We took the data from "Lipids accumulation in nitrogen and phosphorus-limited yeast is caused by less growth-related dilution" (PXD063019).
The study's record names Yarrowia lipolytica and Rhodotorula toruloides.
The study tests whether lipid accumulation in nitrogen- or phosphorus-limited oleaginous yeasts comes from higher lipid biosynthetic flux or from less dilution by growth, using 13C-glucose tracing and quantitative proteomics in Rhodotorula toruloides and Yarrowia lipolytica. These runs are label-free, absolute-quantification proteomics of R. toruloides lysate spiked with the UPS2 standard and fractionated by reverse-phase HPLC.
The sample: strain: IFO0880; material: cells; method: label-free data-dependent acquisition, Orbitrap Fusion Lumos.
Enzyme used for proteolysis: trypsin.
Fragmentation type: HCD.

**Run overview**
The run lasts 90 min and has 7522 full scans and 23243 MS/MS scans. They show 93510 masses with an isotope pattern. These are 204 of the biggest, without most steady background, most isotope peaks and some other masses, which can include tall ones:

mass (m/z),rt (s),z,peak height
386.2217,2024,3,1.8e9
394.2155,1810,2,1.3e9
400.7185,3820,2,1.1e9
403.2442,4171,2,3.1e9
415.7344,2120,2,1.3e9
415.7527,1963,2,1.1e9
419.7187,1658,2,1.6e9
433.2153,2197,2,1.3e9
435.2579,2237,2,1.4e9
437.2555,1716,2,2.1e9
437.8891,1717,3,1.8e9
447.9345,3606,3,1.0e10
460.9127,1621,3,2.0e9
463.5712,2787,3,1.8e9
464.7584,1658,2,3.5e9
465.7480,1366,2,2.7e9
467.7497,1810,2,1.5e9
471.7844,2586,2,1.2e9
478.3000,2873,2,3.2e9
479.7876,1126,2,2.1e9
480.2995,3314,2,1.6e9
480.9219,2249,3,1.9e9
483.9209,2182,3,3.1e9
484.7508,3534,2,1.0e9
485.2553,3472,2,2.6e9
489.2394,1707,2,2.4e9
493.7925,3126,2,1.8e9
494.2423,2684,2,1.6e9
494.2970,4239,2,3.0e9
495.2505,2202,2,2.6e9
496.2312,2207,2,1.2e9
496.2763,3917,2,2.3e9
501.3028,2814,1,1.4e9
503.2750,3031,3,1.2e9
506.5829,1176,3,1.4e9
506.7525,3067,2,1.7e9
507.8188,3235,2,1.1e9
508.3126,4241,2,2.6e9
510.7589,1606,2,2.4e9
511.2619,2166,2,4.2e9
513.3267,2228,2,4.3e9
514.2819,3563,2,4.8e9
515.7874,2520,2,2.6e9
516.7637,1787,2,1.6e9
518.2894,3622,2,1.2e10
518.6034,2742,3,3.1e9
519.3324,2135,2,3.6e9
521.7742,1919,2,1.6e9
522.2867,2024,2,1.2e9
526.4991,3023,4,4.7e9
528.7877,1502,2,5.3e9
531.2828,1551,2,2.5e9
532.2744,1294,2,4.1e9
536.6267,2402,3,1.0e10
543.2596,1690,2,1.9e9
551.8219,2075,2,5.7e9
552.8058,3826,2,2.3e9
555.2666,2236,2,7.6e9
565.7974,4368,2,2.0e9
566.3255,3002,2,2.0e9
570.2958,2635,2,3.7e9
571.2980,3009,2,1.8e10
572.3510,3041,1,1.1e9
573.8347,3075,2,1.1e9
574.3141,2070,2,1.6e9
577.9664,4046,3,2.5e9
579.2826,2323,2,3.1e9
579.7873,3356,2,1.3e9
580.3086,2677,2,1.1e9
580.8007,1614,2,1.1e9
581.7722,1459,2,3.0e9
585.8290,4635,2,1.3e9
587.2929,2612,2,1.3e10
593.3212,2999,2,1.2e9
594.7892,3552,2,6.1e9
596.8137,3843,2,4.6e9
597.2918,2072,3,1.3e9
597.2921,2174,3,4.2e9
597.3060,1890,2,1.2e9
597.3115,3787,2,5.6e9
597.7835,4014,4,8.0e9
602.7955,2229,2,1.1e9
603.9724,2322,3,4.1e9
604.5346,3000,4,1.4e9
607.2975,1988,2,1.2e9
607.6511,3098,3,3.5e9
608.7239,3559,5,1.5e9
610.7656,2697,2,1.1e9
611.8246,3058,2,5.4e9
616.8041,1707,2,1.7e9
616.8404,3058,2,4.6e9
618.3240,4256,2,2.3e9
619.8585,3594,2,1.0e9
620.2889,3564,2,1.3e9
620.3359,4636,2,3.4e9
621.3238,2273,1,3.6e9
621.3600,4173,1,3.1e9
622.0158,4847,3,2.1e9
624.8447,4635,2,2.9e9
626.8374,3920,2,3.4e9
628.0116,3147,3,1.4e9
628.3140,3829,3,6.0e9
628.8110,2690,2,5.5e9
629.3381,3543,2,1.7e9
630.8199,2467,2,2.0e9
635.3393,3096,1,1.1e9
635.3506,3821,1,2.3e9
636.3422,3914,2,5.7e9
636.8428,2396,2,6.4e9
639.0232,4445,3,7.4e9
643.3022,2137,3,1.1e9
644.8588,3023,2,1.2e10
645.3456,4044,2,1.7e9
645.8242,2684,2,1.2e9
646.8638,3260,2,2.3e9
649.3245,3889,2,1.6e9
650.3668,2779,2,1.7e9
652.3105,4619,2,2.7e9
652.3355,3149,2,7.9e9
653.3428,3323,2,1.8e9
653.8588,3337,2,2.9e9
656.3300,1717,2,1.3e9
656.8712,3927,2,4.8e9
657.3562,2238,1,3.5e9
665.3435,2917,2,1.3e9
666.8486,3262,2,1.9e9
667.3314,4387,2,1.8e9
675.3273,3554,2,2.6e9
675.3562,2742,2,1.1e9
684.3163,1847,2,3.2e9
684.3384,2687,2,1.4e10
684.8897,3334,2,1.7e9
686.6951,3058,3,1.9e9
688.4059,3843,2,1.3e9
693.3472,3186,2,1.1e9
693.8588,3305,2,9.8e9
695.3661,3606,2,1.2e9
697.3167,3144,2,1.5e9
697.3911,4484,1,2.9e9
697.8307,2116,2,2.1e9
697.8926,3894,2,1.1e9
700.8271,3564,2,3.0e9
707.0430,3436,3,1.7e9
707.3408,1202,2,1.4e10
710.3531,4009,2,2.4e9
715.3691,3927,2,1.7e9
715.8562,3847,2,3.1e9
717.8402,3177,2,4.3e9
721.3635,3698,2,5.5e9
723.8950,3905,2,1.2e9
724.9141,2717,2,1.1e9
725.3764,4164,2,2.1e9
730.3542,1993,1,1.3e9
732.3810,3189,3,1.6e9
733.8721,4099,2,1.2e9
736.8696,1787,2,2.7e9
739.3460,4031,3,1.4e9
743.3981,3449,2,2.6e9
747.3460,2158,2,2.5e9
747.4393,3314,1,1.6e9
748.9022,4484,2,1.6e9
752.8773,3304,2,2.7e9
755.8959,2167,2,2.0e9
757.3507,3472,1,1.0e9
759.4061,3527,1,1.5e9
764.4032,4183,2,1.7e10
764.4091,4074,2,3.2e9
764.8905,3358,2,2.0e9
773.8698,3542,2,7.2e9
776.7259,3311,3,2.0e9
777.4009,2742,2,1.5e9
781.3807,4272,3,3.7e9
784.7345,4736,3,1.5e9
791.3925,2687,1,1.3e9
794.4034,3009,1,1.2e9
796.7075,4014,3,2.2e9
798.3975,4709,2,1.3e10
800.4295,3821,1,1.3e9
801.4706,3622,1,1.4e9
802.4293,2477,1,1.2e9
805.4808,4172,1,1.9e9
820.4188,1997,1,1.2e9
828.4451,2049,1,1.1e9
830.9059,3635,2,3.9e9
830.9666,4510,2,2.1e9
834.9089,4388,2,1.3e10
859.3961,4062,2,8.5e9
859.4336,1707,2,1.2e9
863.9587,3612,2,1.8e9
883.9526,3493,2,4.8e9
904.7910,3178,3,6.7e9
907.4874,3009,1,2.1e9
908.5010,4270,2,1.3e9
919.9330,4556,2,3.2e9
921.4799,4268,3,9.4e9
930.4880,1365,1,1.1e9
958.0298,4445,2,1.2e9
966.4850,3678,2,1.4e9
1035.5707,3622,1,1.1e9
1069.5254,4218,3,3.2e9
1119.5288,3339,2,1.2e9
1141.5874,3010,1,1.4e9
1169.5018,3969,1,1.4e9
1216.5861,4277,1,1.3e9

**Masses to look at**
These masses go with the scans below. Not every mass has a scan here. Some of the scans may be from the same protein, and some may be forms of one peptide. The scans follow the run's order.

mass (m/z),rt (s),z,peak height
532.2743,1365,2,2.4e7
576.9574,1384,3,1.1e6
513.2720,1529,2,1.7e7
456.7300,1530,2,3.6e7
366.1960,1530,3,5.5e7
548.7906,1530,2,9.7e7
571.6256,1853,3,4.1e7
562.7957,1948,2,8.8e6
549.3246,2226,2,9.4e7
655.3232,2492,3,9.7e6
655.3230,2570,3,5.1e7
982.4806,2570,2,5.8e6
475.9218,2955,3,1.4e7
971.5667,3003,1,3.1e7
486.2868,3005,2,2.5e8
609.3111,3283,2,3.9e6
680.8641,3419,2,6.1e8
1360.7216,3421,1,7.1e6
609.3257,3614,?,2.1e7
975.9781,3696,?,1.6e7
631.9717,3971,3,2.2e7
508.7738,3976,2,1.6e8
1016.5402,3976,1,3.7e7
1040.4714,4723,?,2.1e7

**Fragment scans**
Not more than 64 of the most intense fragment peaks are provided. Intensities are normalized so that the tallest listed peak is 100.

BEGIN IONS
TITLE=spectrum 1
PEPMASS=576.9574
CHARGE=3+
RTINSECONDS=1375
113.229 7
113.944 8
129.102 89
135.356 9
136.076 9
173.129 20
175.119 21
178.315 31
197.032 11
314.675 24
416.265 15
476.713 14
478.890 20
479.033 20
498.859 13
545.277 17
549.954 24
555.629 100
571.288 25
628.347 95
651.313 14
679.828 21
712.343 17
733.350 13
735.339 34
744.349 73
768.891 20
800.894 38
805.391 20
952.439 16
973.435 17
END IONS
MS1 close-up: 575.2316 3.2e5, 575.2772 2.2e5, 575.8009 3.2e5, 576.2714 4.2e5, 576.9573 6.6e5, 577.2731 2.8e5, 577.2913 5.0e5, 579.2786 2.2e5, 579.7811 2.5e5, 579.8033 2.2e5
Peptide candidates:
  KIEGPDEGM[Oxidation]KPDAVAR (prob. 99%)
Source protein: 3-dehydrosphinganine reductase (FGENESH: predicted gene_11.255, A0A0K3CLT1)
Ions assigned: 555.629 [precursor-CH4SO+++], 628.347 [y(6)], 744.349 [y(14)++], 800.894 [y(15)++], 735.339 [y(14)-H2O++], 571.288 [precursor-NH3+++], 314.675 [y(6)++], 679.828 [y(13)++], 175.119 [y(1)], 768.891 [y(15)-CH4SO++], 973.435 [b(9)], 545.277 [y(10)++], 416.265 [y(4)], 651.313 [y(12)++], 733.350 [b(14)-H2O++]

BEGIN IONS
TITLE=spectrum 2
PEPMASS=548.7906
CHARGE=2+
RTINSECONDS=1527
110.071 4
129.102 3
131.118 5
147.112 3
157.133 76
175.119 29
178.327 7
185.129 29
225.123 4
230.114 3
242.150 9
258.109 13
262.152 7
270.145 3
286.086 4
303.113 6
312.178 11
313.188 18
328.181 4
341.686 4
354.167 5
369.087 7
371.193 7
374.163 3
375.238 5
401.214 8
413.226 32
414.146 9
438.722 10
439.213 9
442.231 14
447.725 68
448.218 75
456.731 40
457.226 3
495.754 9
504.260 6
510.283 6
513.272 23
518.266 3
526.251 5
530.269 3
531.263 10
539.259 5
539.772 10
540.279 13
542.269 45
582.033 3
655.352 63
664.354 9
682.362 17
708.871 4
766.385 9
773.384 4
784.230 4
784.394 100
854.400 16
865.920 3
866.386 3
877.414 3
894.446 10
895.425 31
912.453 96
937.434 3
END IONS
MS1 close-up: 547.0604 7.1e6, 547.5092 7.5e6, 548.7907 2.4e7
Peptide candidates:
  ALQELETHR (prob. 99%)
Source protein: 3-dehydrosphinganine reductase (FGENESH: predicted gene_11.255, A0A0K3CLT1)
Ions assigned: 784.394 [y(6)], 912.453 [y(7)], 157.133 [a(2)], 448.218 [y(7)-NH3++], 447.725 [y(7)-H2O++], 655.352 [y(5)], 542.269 [y(4)], 456.731 [y(7)++], 413.226 [y(3)], 895.425 [y(7)-NH3], 185.129 [b(2)], 175.119 [y(1)], 513.272 [y(8)++], 313.188 [b(3)], 442.231 [b(4)], 540.279 [precursor-NH3++], 258.109 [internal QE], 312.178 [y(2)], 894.446 [y(7)-H2O], 766.385 [y(6)-H2O], 242.150 [internal LQ], 371.193 [internal LQE], 110.071 [immonium H], 328.181 [y(5)++], 230.114 [internal QE-CO]

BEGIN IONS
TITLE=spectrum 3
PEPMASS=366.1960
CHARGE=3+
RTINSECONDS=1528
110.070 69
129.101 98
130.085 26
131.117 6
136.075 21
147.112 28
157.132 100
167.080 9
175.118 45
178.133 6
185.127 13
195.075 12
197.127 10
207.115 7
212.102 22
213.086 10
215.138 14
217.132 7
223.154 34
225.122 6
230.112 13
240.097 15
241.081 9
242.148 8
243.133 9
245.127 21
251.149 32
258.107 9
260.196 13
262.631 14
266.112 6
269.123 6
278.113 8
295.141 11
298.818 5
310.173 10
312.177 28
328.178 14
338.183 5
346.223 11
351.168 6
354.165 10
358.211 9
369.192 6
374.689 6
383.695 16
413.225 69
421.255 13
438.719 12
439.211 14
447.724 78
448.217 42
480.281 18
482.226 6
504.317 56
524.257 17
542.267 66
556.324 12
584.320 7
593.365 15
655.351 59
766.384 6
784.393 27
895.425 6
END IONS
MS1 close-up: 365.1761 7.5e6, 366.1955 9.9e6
The same neutral mass as scan 2, at another charge and at about the same time. Shared peaks include scan 2's b(2), y(1), y(2), y(3), y(4), y(5), y(5)++ and y(6).
Peptide candidates:
  ALQELETHR (prob. 99%)
Source protein: 3-dehydrosphinganine reductase (FGENESH: predicted gene_11.255, A0A0K3CLT1)
Ions assigned: 157.132 [a(2)], 447.724 [y(7)-H2O++], 110.070 [immonium H], 413.225 [y(3)], 542.267 [y(4)], 655.351 [y(5)], 175.118 [y(1)], 448.217 [y(7)-NH3++], 312.177 [y(2)], 784.393 [y(6)], 524.257 [y(4)-H2O], 383.695 [y(6)-H2O++], 240.097 [internal QE-H2O], 262.631 [y(4)-H2O++], 328.178 [y(5)++], 215.138 [internal EL-CO], 185.127 [b(2)], 230.112 [internal QE-CO], 258.107 [internal QE], 243.133 [internal EL], 242.148 [internal LQ], 207.115 [y(3)++], 766.384 [y(6)-H2O], 225.122 [internal EL-H2O], 895.425 [y(7)-NH3]

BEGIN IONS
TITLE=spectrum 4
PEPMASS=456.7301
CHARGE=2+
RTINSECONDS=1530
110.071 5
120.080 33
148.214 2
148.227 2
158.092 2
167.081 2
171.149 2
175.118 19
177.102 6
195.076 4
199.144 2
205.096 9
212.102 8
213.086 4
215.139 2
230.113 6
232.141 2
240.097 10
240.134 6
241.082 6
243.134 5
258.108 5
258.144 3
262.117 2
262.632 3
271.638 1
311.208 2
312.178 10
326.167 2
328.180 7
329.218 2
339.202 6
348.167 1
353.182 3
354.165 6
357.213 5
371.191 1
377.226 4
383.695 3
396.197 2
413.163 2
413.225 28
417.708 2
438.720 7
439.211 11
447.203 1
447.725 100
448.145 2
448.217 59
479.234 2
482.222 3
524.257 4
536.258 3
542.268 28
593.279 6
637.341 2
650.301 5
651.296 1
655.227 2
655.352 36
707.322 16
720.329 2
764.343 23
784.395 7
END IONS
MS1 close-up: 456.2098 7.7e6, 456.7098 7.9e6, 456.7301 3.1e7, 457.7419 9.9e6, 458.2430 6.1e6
Compared with scan 3, this peptide measures about 184.12 Da lighter. Recurring here: that scan's y(1), y(2), y(3), y(4), y(5), y(5)++ and y(6).
Peptide candidates:
  QELETHR (prob. 99%)
Source protein: 3-dehydrosphinganine reductase (FGENESH: predicted gene_11.255, A0A0K3CLT1)
Ions assigned: 447.725 [precursor-H2O++], 448.217 [precursor-NH3++], 655.352 [y(5)], 542.268 [y(4)], 413.225 [y(3)], 175.118 [y(1)], 312.178 [y(2)], 240.097 [b(2)-H2O], 328.180 [y(5)++], 784.395 [y(6)], 230.113 [a(2)], 354.165 [b(3)-NH3], 241.082 [b(2)-NH3], 258.108 [b(2)], 110.071 [immonium H], 243.134 [internal EL], 524.257 [y(4)-H2O], 353.182 [b(3)-H2O], 262.632 [y(4)-H2O++], 482.222 [b(4)-H2O], 383.695 [y(6)-H2O++], 215.139 [internal EL-CO], 720.329 [b(6)-H2O], 396.197 [y(3)-NH3], 158.092 [y(1)-NH3], 637.341 [y(5)-H2O], 271.638 [y(4)++], 371.191 [b(3)]

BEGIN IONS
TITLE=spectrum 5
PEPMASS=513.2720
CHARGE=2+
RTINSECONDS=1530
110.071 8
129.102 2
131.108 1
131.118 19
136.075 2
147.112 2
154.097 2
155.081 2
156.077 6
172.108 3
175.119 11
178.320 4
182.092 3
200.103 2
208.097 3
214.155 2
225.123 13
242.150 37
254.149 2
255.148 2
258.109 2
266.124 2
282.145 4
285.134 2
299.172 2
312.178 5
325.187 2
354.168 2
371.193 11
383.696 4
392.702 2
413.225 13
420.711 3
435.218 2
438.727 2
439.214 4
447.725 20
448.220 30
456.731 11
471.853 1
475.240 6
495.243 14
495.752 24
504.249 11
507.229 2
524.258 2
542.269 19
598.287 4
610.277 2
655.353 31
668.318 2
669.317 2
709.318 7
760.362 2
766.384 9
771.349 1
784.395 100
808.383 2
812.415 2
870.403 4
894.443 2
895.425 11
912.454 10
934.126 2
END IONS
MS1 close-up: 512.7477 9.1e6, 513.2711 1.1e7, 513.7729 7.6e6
Against scan 3, this peptide measures about 71.04 Da lighter. The two peak together, so the shorter may have broken off the longer in the ion source. Shared peaks include scan 3's y(1), y(2), y(3), y(4), y(5) and y(6).
Peptide candidates:
  LQELETHR (prob. 99%)
Source protein: 3-dehydrosphinganine reductase (FGENESH: predicted gene_11.255, A0A0K3CLT1)
Ions assigned: 784.395 [y(6)], 242.150 [b(2)], 655.353 [y(5)], 448.220 [y(7)-NH3++], 447.725 [y(7)-H2O++], 542.269 [y(4)], 225.123 [b(2)-NH3], 413.225 [y(3)], 175.119 [y(1)], 371.193 [b(3)], 456.731 [y(7)++], 895.425 [y(7)-NH3], 912.454 [y(7)], 766.384 [y(6)-H2O], 110.071 [immonium H], 312.178 [y(2)], 383.696 [y(6)-H2O++], 258.109 [internal QE], 354.168 [b(3)-NH3], 392.702 [y(6)++], 214.155 [a(2)], 894.443 [y(7)-H2O], 524.258 [y(4)-H2O]

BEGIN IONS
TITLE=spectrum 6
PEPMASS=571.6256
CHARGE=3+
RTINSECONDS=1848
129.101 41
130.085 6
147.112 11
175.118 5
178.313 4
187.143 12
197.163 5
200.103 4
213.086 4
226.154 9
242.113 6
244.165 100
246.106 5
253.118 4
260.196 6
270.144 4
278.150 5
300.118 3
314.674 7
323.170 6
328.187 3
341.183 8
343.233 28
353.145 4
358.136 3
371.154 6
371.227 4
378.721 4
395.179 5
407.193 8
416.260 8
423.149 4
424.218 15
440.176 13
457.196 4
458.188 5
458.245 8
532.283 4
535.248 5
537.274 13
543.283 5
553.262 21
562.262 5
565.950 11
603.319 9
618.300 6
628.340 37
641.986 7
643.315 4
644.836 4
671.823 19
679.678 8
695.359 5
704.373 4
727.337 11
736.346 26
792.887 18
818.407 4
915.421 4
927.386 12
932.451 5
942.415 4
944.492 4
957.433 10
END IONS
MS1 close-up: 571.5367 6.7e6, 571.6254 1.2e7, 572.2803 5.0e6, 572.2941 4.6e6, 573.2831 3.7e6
Against scan 1, this peptide measures about 16.00 Da lighter. Recurring here: that scan's y(1), y(4), y(6) and y(6)++. Moved by the same mass, divided by the ion's charge: that scan's b(9) to 957.433, y(10)++ to 537.274, y(12)++ to 643.315, y(13)++ to 671.823, y(14)++ to 736.346.
Peptide candidates:
  KIEGPDEGMKPDAVAR (prob. 99%)
Source protein: 3-dehydrosphinganine reductase (FGENESH: predicted gene_11.255, A0A0K3CLT1)
Ions assigned: 628.340 [y(6)], 343.233 [a(3)], 736.346 [y(14)++], 671.823 [y(13)++], 792.887 [y(15)++], 537.274 [y(10)++], 727.337 [y(14)-H2O++], 565.950 [precursor-NH3+++], 957.433 [b(9)], 416.260 [y(4)], 341.183 [internal KPD], 314.674 [y(6)++], 175.118 [y(1)], 643.315 [y(12)++], 944.492 [y(9)], 371.227 [b(3)], 378.721 [y(7)++]

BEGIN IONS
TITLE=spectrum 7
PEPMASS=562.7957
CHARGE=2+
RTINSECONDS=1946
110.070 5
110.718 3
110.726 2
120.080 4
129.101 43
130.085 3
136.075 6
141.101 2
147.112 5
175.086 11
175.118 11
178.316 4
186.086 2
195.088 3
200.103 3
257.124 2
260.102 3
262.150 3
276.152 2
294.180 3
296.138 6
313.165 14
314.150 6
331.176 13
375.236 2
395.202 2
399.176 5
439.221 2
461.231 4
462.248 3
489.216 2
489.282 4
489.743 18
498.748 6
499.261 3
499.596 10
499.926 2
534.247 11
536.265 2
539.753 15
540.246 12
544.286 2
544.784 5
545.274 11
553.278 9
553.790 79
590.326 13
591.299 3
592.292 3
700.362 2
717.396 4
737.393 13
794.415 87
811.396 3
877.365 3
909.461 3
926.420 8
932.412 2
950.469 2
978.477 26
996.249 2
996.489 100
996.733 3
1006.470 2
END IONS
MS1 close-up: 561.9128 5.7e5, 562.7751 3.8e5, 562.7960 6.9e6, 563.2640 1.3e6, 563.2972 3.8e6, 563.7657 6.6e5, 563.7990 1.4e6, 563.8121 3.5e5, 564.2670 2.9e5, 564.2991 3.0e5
Peptide candidates: unassigned

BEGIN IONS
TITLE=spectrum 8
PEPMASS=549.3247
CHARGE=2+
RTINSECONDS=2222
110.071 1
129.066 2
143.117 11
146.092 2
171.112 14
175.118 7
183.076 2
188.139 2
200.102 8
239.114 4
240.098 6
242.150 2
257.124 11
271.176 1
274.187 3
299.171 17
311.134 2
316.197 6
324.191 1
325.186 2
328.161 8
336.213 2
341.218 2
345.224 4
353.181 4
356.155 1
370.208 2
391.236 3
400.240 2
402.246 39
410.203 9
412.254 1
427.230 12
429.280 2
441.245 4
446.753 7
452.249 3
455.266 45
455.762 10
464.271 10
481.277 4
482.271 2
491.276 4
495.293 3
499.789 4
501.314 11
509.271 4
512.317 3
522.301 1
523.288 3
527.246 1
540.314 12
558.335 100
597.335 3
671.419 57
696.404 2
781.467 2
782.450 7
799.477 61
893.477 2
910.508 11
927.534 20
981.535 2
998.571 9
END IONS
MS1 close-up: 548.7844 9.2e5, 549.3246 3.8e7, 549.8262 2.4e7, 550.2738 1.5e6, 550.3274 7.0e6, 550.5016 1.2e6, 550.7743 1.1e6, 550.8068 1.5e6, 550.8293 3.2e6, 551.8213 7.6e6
Peptide candidates:
  VAQQLGVGAVR (prob. 95%)
Source protein: Proteophosphoglycan ppg4 (FGENESH: predicted gene_13.142, A0A0K3CT94)
Ions assigned: 558.335 [y(6)], 799.477 [y(8)], 671.419 [y(7)], 402.246 [y(4)], 927.534 [y(9)], 299.171 [b(3)], 171.112 [b(2)], 427.230 [b(4)], 540.314 [b(5)], 501.314 [y(5)], 910.508 [y(9)-NH3], 257.124 [internal QQ], 143.117 [a(2)], 464.271 [y(9)++], 455.762 [y(9)-NH3++], 998.571 [y(10)], 410.203 [b(4)-NH3], 200.102 [internal AQ], 328.161 [internal AQQ], 782.450 [y(8)-NH3], 175.118 [y(1)], 441.245 [internal AQQL], 499.789 [y(10)++], 345.224 [y(3)], 491.276 [y(10)-NH3++], 597.335 [b(6)], 512.317 [a(5)], 274.187 [y(2)], 523.288 [b(5)-NH3], 336.213 [y(7)++], 400.240 [y(8)++], 242.150 [internal QL], 696.404 [b(7)], 370.208 [internal QQL], 129.066 [internal GA], 271.176 [a(3)], 522.301 [b(5)-H2O]

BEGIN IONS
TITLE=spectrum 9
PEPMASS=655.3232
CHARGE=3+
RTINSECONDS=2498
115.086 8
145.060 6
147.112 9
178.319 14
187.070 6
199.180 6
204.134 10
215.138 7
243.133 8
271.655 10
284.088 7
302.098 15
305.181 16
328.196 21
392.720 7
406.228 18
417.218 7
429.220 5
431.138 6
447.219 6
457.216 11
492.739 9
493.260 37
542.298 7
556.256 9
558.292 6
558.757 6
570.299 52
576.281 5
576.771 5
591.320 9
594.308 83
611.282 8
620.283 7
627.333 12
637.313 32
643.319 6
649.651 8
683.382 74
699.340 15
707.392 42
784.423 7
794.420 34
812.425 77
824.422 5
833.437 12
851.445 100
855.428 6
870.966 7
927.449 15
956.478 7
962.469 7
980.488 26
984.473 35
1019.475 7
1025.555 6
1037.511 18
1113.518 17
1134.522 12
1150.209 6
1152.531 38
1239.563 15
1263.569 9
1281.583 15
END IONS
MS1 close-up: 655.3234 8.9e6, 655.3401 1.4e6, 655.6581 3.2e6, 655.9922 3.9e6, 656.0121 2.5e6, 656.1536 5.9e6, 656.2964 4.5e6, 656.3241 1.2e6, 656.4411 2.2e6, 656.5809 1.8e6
Peptide candidates:
  GNRELLEDGEGSLTSTTGK (prob. 99%)
Source protein: cysteine--tRNA ligase (FGENESH: predicted gene_11.147, A0A0K3CMW0)
Ions assigned: 851.445 [y(9)], 594.308 [y(6)], 812.425 [b(7)], 683.382 [b(6)], 570.299 [b(5)], 707.392 [y(7)], 1152.531 [y(12)], 493.260 [y(5)], 984.473 [b(9)], 794.420 [y(8)], 980.488 [y(10)], 406.228 [y(4)], 1037.511 [y(11)], 1113.518 [b(10)], 305.181 [y(3)], 1281.583 [y(13)], 927.449 [b(8)], 302.098 [internal EDG], 1239.563 [b(12)-H2O], 833.437 [y(9)-H2O], 1134.522 [y(12)-H2O], 457.216 [b(4)], 204.134 [y(2)], 492.739 [b(9)++], 1263.569 [y(13)-H2O], 147.112 [y(1)], 649.651 [precursor-NH3+++], 243.133 [internal EL], 417.218 [y(9)-H2O++], 215.138 [internal LT], 284.088 [internal EDG-H2O], 620.283 [b(12)-H2O++], 962.469 [y(10)-H2O], 956.478 [a(9)], 145.060 [internal GS], 431.138 [internal EDGE], 187.070 [internal GE], 576.771 [y(12)++], 429.220 [a(4)]

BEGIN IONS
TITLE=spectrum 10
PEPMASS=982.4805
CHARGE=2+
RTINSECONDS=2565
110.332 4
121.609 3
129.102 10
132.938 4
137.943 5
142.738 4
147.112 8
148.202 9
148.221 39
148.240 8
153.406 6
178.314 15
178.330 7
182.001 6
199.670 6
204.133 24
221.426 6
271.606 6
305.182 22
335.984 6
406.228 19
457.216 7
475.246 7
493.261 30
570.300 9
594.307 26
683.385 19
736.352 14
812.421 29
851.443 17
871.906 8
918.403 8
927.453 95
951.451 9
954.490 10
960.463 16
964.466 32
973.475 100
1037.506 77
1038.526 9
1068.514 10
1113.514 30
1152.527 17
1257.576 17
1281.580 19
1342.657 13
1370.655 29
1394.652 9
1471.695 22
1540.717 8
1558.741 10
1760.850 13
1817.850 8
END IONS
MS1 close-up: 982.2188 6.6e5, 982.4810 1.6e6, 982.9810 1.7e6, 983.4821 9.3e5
The same neutral mass as scan 9, in a different charge state. The peaks in common include that scan's y(3), y(4), y(5), y(6), y(9), y(11), y(12) and y(13).
Peptide candidates:
  GNRELLEDGEGSLTSTTGK (prob. 99%)
Source protein: cysteine--tRNA ligase (FGENESH: predicted gene_11.147, A0A0K3CMW0)
Ions assigned: 973.475 [precursor-H2O++], 927.453 [b(8)], 1037.506 [y(11)], 493.261 [y(5)], 1113.514 [b(10)], 1370.655 [b(13)], 812.421 [b(7)], 594.307 [y(6)], 204.133 [y(2)], 1471.695 [b(14)], 305.182 [y(3)], 683.385 [b(6)], 406.228 [y(4)], 1281.580 [y(13)], 1257.576 [b(12)], 1152.527 [y(12)], 851.443 [y(9)], 736.352 [b(14)++], 1342.657 [a(13)], 1760.850 [b(17)], 129.102 [y(1)-H2O], 1558.741 [b(15)], 570.300 [b(5)], 1394.652 [y(14)], 1540.717 [b(15)-H2O], 871.906 [b(17)-H2O++], 147.112 [y(1)], 1817.850 [b(18)], 475.246 [y(5)-H2O], 457.216 [b(4)]

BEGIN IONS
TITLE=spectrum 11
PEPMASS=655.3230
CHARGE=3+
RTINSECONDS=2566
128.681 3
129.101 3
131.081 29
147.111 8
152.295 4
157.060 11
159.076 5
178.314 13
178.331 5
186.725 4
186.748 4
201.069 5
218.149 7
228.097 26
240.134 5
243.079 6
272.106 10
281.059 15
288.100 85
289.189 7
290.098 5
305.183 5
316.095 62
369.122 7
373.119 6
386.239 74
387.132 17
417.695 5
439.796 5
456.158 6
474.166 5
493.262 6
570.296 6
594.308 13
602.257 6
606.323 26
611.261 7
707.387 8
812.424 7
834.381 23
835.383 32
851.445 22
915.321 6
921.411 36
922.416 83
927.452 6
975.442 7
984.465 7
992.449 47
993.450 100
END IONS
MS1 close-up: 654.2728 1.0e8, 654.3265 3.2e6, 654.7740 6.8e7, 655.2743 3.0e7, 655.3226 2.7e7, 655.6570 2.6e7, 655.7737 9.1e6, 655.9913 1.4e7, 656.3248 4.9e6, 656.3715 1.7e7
The same precursor as scan 9. The peaks in common include that scan's b(8), b(9), y(1), y(3), y(5), y(6), y(7) and y(9).
Peptide candidates:
  GNRELLEDGEGSLTSTTGK (prob. 90%)
Source protein: cysteine--tRNA ligase (FGENESH: predicted gene_11.147, A0A0K3CMW0)
Ions assigned: 851.445 [y(9)], 594.308 [y(6)], 707.387 [y(7)], 147.111 [y(1)], 812.424 [b(7)], 984.465 [b(9)], 570.296 [b(5)], 493.262 [y(5)], 927.452 [b(8)], 305.183 [y(3)], 129.101 [y(1)-H2O]
Probable co-eluting peptide: SC[Nethylmaleimide]ASC[Nethylmaleimide]GYPAAK/2 at m/z 654.27, with 218.149 [y(2)], 289.189 [y(3)], 316.095 [b(2)], 386.239 [y(4)], 387.132 [b(3)], 474.166 [b(4)], 606.323 [y(6)], 834.381 [y(7)], 921.411 [y(8)], 992.449 [y(9)]

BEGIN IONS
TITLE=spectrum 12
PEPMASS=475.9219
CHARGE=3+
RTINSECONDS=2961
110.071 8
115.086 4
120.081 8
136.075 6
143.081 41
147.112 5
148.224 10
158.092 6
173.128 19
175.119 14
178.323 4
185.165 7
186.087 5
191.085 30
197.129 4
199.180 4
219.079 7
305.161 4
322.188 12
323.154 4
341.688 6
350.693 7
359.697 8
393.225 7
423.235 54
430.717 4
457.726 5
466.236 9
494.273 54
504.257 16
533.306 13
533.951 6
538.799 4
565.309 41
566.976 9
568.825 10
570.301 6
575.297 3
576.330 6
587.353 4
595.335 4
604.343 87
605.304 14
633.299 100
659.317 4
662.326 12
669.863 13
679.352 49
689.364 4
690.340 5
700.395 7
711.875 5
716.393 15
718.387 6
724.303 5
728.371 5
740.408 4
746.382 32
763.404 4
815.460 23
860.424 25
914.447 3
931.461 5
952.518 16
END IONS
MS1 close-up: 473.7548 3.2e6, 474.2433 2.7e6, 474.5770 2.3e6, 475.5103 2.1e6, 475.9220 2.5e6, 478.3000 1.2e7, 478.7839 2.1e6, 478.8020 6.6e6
Peptide candidates:
  SMAALHVERPTTL (prob. 99%)
Source protein: cysteine--tRNA ligase (FGENESH: predicted gene_11.147, A0A0K3CMW0)
Ions assigned: 604.343 [y(11)++], 191.085 [a(2)], 815.460 [y(7)], 952.518 [y(8)], 716.393 [y(6)], 669.863 [y(12)++], 533.306 [y(9)++], 322.188 [internal ALH], 568.825 [y(10)++], 110.071 [immonium H], 393.225 [internal AALH], 219.079 [b(2)], 595.335 [y(11)-H2O++], 587.353 [y(5)]

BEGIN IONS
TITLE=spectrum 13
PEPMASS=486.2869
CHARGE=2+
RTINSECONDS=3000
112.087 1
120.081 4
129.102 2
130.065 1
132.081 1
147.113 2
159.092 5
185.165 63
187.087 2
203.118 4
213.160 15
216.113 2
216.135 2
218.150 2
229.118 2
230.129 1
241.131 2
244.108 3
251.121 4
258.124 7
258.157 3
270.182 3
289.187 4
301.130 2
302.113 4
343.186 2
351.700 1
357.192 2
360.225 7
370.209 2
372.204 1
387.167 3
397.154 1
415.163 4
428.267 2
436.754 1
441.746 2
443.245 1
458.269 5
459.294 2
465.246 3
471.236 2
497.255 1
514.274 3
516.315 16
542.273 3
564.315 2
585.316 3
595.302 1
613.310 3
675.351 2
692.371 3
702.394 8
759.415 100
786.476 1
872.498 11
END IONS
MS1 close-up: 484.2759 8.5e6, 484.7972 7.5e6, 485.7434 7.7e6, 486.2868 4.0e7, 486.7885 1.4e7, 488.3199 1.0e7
Peptide candidates:
  VIGWGVAAAK (prob. 99%)
Source protein: cysteine--tRNA ligase (FGENESH: predicted gene_11.147, A0A0K3CMW0)
Ions assigned: 759.415 [y(8)], 185.165 [a(2)], 516.315 [y(6)], 213.160 [b(2)], 872.498 [y(9)], 702.394 [y(7)], 360.225 [y(4)], 159.092 [immonium W], 289.187 [y(3)], 270.182 [b(3)], 244.108 [internal GW], 357.192 [internal IGW], 216.113 [internal GW-CO], 129.102 [y(1)-H2O], 218.150 [y(2)], 459.294 [y(5)], 147.113 [y(1)], 301.130 [internal GWG], 343.186 [y(7)-NH3++], 436.754 [y(9)++], 351.700 [y(7)++]

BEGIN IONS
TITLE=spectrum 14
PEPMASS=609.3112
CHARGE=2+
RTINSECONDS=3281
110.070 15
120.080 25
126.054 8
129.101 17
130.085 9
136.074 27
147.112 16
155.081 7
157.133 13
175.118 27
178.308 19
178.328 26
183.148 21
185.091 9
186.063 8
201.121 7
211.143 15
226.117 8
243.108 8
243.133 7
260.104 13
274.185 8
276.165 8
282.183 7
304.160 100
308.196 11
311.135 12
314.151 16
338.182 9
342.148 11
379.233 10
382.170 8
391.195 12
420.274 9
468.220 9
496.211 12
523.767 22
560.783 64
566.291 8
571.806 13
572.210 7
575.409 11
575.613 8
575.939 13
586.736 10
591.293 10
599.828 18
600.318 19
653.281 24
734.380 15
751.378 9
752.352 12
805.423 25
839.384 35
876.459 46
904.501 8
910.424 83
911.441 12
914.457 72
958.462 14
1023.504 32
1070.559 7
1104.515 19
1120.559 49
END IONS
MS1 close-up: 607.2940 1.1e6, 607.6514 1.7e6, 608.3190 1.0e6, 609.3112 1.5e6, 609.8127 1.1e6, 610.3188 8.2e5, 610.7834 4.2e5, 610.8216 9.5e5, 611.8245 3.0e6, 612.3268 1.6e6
Peptide candidates:
  PPIASVFSDER (prob. 99%)
Source protein: RHTO0S02e12970g1_1 (RHTO0S_02e12970g, A0A061ARD9)
Ions assigned: 304.160 [y(2)], 910.424 [y(8)], 914.457 [b(9)], 560.783 [y(10)++], 1120.559 [y(10)], 839.384 [y(7)], 1023.504 [y(9)], 175.118 [y(1)], 120.080 [immonium F], 653.281 [y(5)], 183.148 [internal PI-CO], 211.143 [internal PI], 752.352 [y(6)], 308.196 [b(3)], 379.233 [b(4)], 282.183 [internal PIA]

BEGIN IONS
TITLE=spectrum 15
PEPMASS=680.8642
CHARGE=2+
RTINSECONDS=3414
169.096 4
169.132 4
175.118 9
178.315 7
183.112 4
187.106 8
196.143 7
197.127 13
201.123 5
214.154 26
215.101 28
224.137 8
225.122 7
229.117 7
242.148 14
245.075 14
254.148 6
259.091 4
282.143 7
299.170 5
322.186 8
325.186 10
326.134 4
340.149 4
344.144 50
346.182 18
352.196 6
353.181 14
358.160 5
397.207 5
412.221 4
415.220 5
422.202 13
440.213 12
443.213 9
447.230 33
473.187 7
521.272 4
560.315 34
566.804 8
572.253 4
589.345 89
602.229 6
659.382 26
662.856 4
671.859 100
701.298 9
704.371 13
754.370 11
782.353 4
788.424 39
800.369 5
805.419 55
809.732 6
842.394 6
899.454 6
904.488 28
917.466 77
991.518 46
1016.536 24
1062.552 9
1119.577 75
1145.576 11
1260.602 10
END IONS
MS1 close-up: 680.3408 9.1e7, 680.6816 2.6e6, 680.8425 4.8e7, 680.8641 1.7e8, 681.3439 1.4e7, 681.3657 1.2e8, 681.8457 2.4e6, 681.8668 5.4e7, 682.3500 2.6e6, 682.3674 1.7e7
Peptide candidates:
  QLGASVTDPAVFR (prob. 99%)
Source protein: cysteine--tRNA ligase (FGENESH: predicted gene_11.147, A0A0K3CMW0)
Ions assigned: 671.859 [precursor-H2O++], 589.345 [y(5)], 1119.577 [y(11)], 805.419 [y(7)], 991.518 [y(9)], 904.488 [y(8)], 214.154 [a(2)], 353.181 [b(4)-NH3], 242.148 [b(2)], 704.371 [y(6)], 440.213 [b(5)-NH3], 754.370 [b(8)-H2O], 1062.552 [y(10)], 175.118 [y(1)], 187.106 [internal SV], 322.186 [y(2)], 224.137 [b(2)-H2O], 282.143 [b(3)-NH3], 225.122 [b(2)-NH3], 352.196 [b(4)-H2O], 201.123 [internal VT], 299.170 [b(3)], 169.096 [internal PA], 183.112 [internal VT-H2O]
Probable co-eluting peptide: VDEVEEVLTGNR/2 at m/z 680.34, with 215.101 [b(2)], 344.144 [b(3)], 346.182 [y(3)], 443.213 [b(4)], 447.230 [y(4)], 560.315 [y(5)], 572.253 [b(5)], 659.382 [y(6)], 701.298 [b(6)], 788.424 [y(7)], 800.369 [b(7)], 917.466 [y(8)], 1016.536 [y(9)], 1145.576 [y(10)], 1260.602 [y(11)]

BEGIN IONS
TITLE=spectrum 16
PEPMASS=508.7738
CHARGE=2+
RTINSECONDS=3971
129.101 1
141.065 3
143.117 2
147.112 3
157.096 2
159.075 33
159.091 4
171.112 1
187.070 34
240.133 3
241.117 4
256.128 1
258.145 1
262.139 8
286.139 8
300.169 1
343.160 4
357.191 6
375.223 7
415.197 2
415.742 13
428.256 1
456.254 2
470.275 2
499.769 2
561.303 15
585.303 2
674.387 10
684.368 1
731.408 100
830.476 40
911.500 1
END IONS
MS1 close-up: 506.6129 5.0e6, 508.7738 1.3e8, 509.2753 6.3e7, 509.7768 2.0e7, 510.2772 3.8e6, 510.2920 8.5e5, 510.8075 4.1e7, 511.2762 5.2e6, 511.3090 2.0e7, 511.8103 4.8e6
Peptide candidates:
  DAVGLWLDK (prob. 99%)
Source protein: cysteine--tRNA ligase (FGENESH: predicted gene_11.147, A0A0K3CMW0)
Ions assigned: 731.408 [y(6)], 830.476 [y(7)], 187.070 [b(2)], 159.075 [a(2)], 561.303 [y(4)], 415.742 [y(7)++], 674.387 [y(5)], 286.139 [b(3)], 262.139 [y(2)], 375.223 [y(3)], 357.191 [internal GLW], 159.091 [immonium W], 343.160 [b(4)], 147.112 [y(1)], 499.769 [precursor-H2O++], 470.275 [internal GLWL], 415.197 [internal WLD], 157.096 [internal VG], 143.117 [internal AV-CO], 300.169 [internal LW], 129.101 [y(1)-H2O], 258.145 [a(3)], 171.112 [internal AV]

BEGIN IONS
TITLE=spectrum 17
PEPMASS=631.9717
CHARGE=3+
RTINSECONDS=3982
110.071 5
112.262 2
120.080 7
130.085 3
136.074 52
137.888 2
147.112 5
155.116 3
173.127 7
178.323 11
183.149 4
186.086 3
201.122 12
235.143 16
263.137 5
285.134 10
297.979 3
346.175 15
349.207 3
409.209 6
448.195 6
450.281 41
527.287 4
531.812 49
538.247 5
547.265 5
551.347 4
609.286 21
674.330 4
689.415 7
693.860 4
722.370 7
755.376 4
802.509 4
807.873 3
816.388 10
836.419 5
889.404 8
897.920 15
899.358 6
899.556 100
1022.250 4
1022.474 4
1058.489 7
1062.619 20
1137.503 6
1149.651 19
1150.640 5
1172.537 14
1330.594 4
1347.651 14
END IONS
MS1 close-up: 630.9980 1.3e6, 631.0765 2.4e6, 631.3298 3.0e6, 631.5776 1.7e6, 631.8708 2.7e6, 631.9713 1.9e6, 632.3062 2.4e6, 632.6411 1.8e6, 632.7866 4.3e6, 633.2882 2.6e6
Peptide candidates:
  VYFHPIN[Deamidated]GENLAEFDK (prob. 99%)
Source protein: RHTO0S02e12970g1_1 (RHTO0S_02e12970g, A0A061ARD9)
Ions assigned: 136.074 [immonium Y], 609.286 [y(5)], 235.143 [a(2)], 897.920 [y(15)++], 1347.651 [y(12)], 1172.537 [b(10)], 816.388 [y(14)++], 889.404 [y(15)-NH3++], 120.080 [immonium F], 722.370 [y(6)], 1058.489 [b(9)], 409.209 [y(3)], 1137.503 [y(10)], 448.195 [internal YFH], 836.419 [y(7)], 538.247 [y(4)], 547.265 [b(4)], 263.137 [b(2)], 147.112 [y(1)], 110.071 [immonium H], 1022.474 [y(9)], 1330.594 [y(12)-NH3], 674.330 [y(12)++], 130.085 [y(1)-NH3], 807.873 [b(14)-H2O++]

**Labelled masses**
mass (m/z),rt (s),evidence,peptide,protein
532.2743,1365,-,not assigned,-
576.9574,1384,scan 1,KIEGPDEGM[Oxidation]KPDAVAR,3-dehydrosphinganine reductase (A0A0K3CLT1)
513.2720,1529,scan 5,LQELETHR,3-dehydrosphinganine reductase (A0A0K3CLT1)
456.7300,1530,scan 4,QELETHR,3-dehydrosphinganine reductase (A0A0K3CLT1)
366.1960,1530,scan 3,ALQELETHR,3-dehydrosphinganine reductase (A0A0K3CLT1)
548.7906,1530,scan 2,ALQELETHR,3-dehydrosphinganine reductase (A0A0K3CLT1)
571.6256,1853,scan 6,KIEGPDEGMKPDAVAR,3-dehydrosphinganine reductase (A0A0K3CLT1)
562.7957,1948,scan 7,not assigned,-
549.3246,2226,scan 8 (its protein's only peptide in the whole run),VAQQLGVGAVR,Proteophosphoglycan ppg4 (A0A0K3CT94) (rests on one peptide)
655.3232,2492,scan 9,GNRELLEDGEGSLTSTTGK,cysteine--tRNA ligase (A0A0K3CMW0)
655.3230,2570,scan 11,GNRELLEDGEGSLTSTTGK,cysteine--tRNA ligase (A0A0K3CMW0)
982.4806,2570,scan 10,GNRELLEDGEGSLTSTTGK,cysteine--tRNA ligase (A0A0K3CMW0)
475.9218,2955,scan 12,SMAALHVERPTTL,cysteine--tRNA ligase (A0A0K3CMW0)
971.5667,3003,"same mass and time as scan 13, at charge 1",VIGWGVAAAK,cysteine--tRNA ligase (A0A0K3CMW0)
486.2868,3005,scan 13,VIGWGVAAAK,cysteine--tRNA ligase (A0A0K3CMW0)
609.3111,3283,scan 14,PPIASVFSDER,RHTO0S02e12970g1_1 (A0A061ARD9)
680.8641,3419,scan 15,QLGASVTDPAVFR,cysteine--tRNA ligase (A0A0K3CMW0)
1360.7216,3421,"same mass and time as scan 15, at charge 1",QLGASVTDPAVFR,cysteine--tRNA ligase (A0A0K3CMW0)
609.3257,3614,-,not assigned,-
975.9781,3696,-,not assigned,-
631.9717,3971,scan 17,VYFHPIN[Deamidated]GENLAEFDK,RHTO0S02e12970g1_1 (A0A061ARD9)
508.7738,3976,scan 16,DAVGLWLDK,cysteine--tRNA ligase (A0A0K3CMW0)
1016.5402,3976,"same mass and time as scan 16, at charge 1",DAVGLWLDK,cysteine--tRNA ligase (A0A0K3CMW0)
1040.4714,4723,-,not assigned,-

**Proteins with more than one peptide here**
- Scans 1, 2, 3, 4, 5 and 6: 4 peptides of 3-dehydrosphinganine reductase (FGENESH: predicted gene_11.255, A0A0K3CLT1). These scans cover residues 90-98 and 258-273 of its 916 residues.
- Scans 9, 10, 11, 12, 13, 15 and 16: 5 peptides of cysteine--tRNA ligase (FGENESH: predicted gene_11.147, A0A0K3CMW0). These scans cover residues 208-229, 242-254, 317-335 and 594-603 of its 779 residues.
- Scans 14 and 17: 2 peptides of RHTO0S02e12970g1_1 (RHTO0S_02e12970g, A0A061ARD9). These scans cover residues 346-361 and 465-475 of its 557 residues.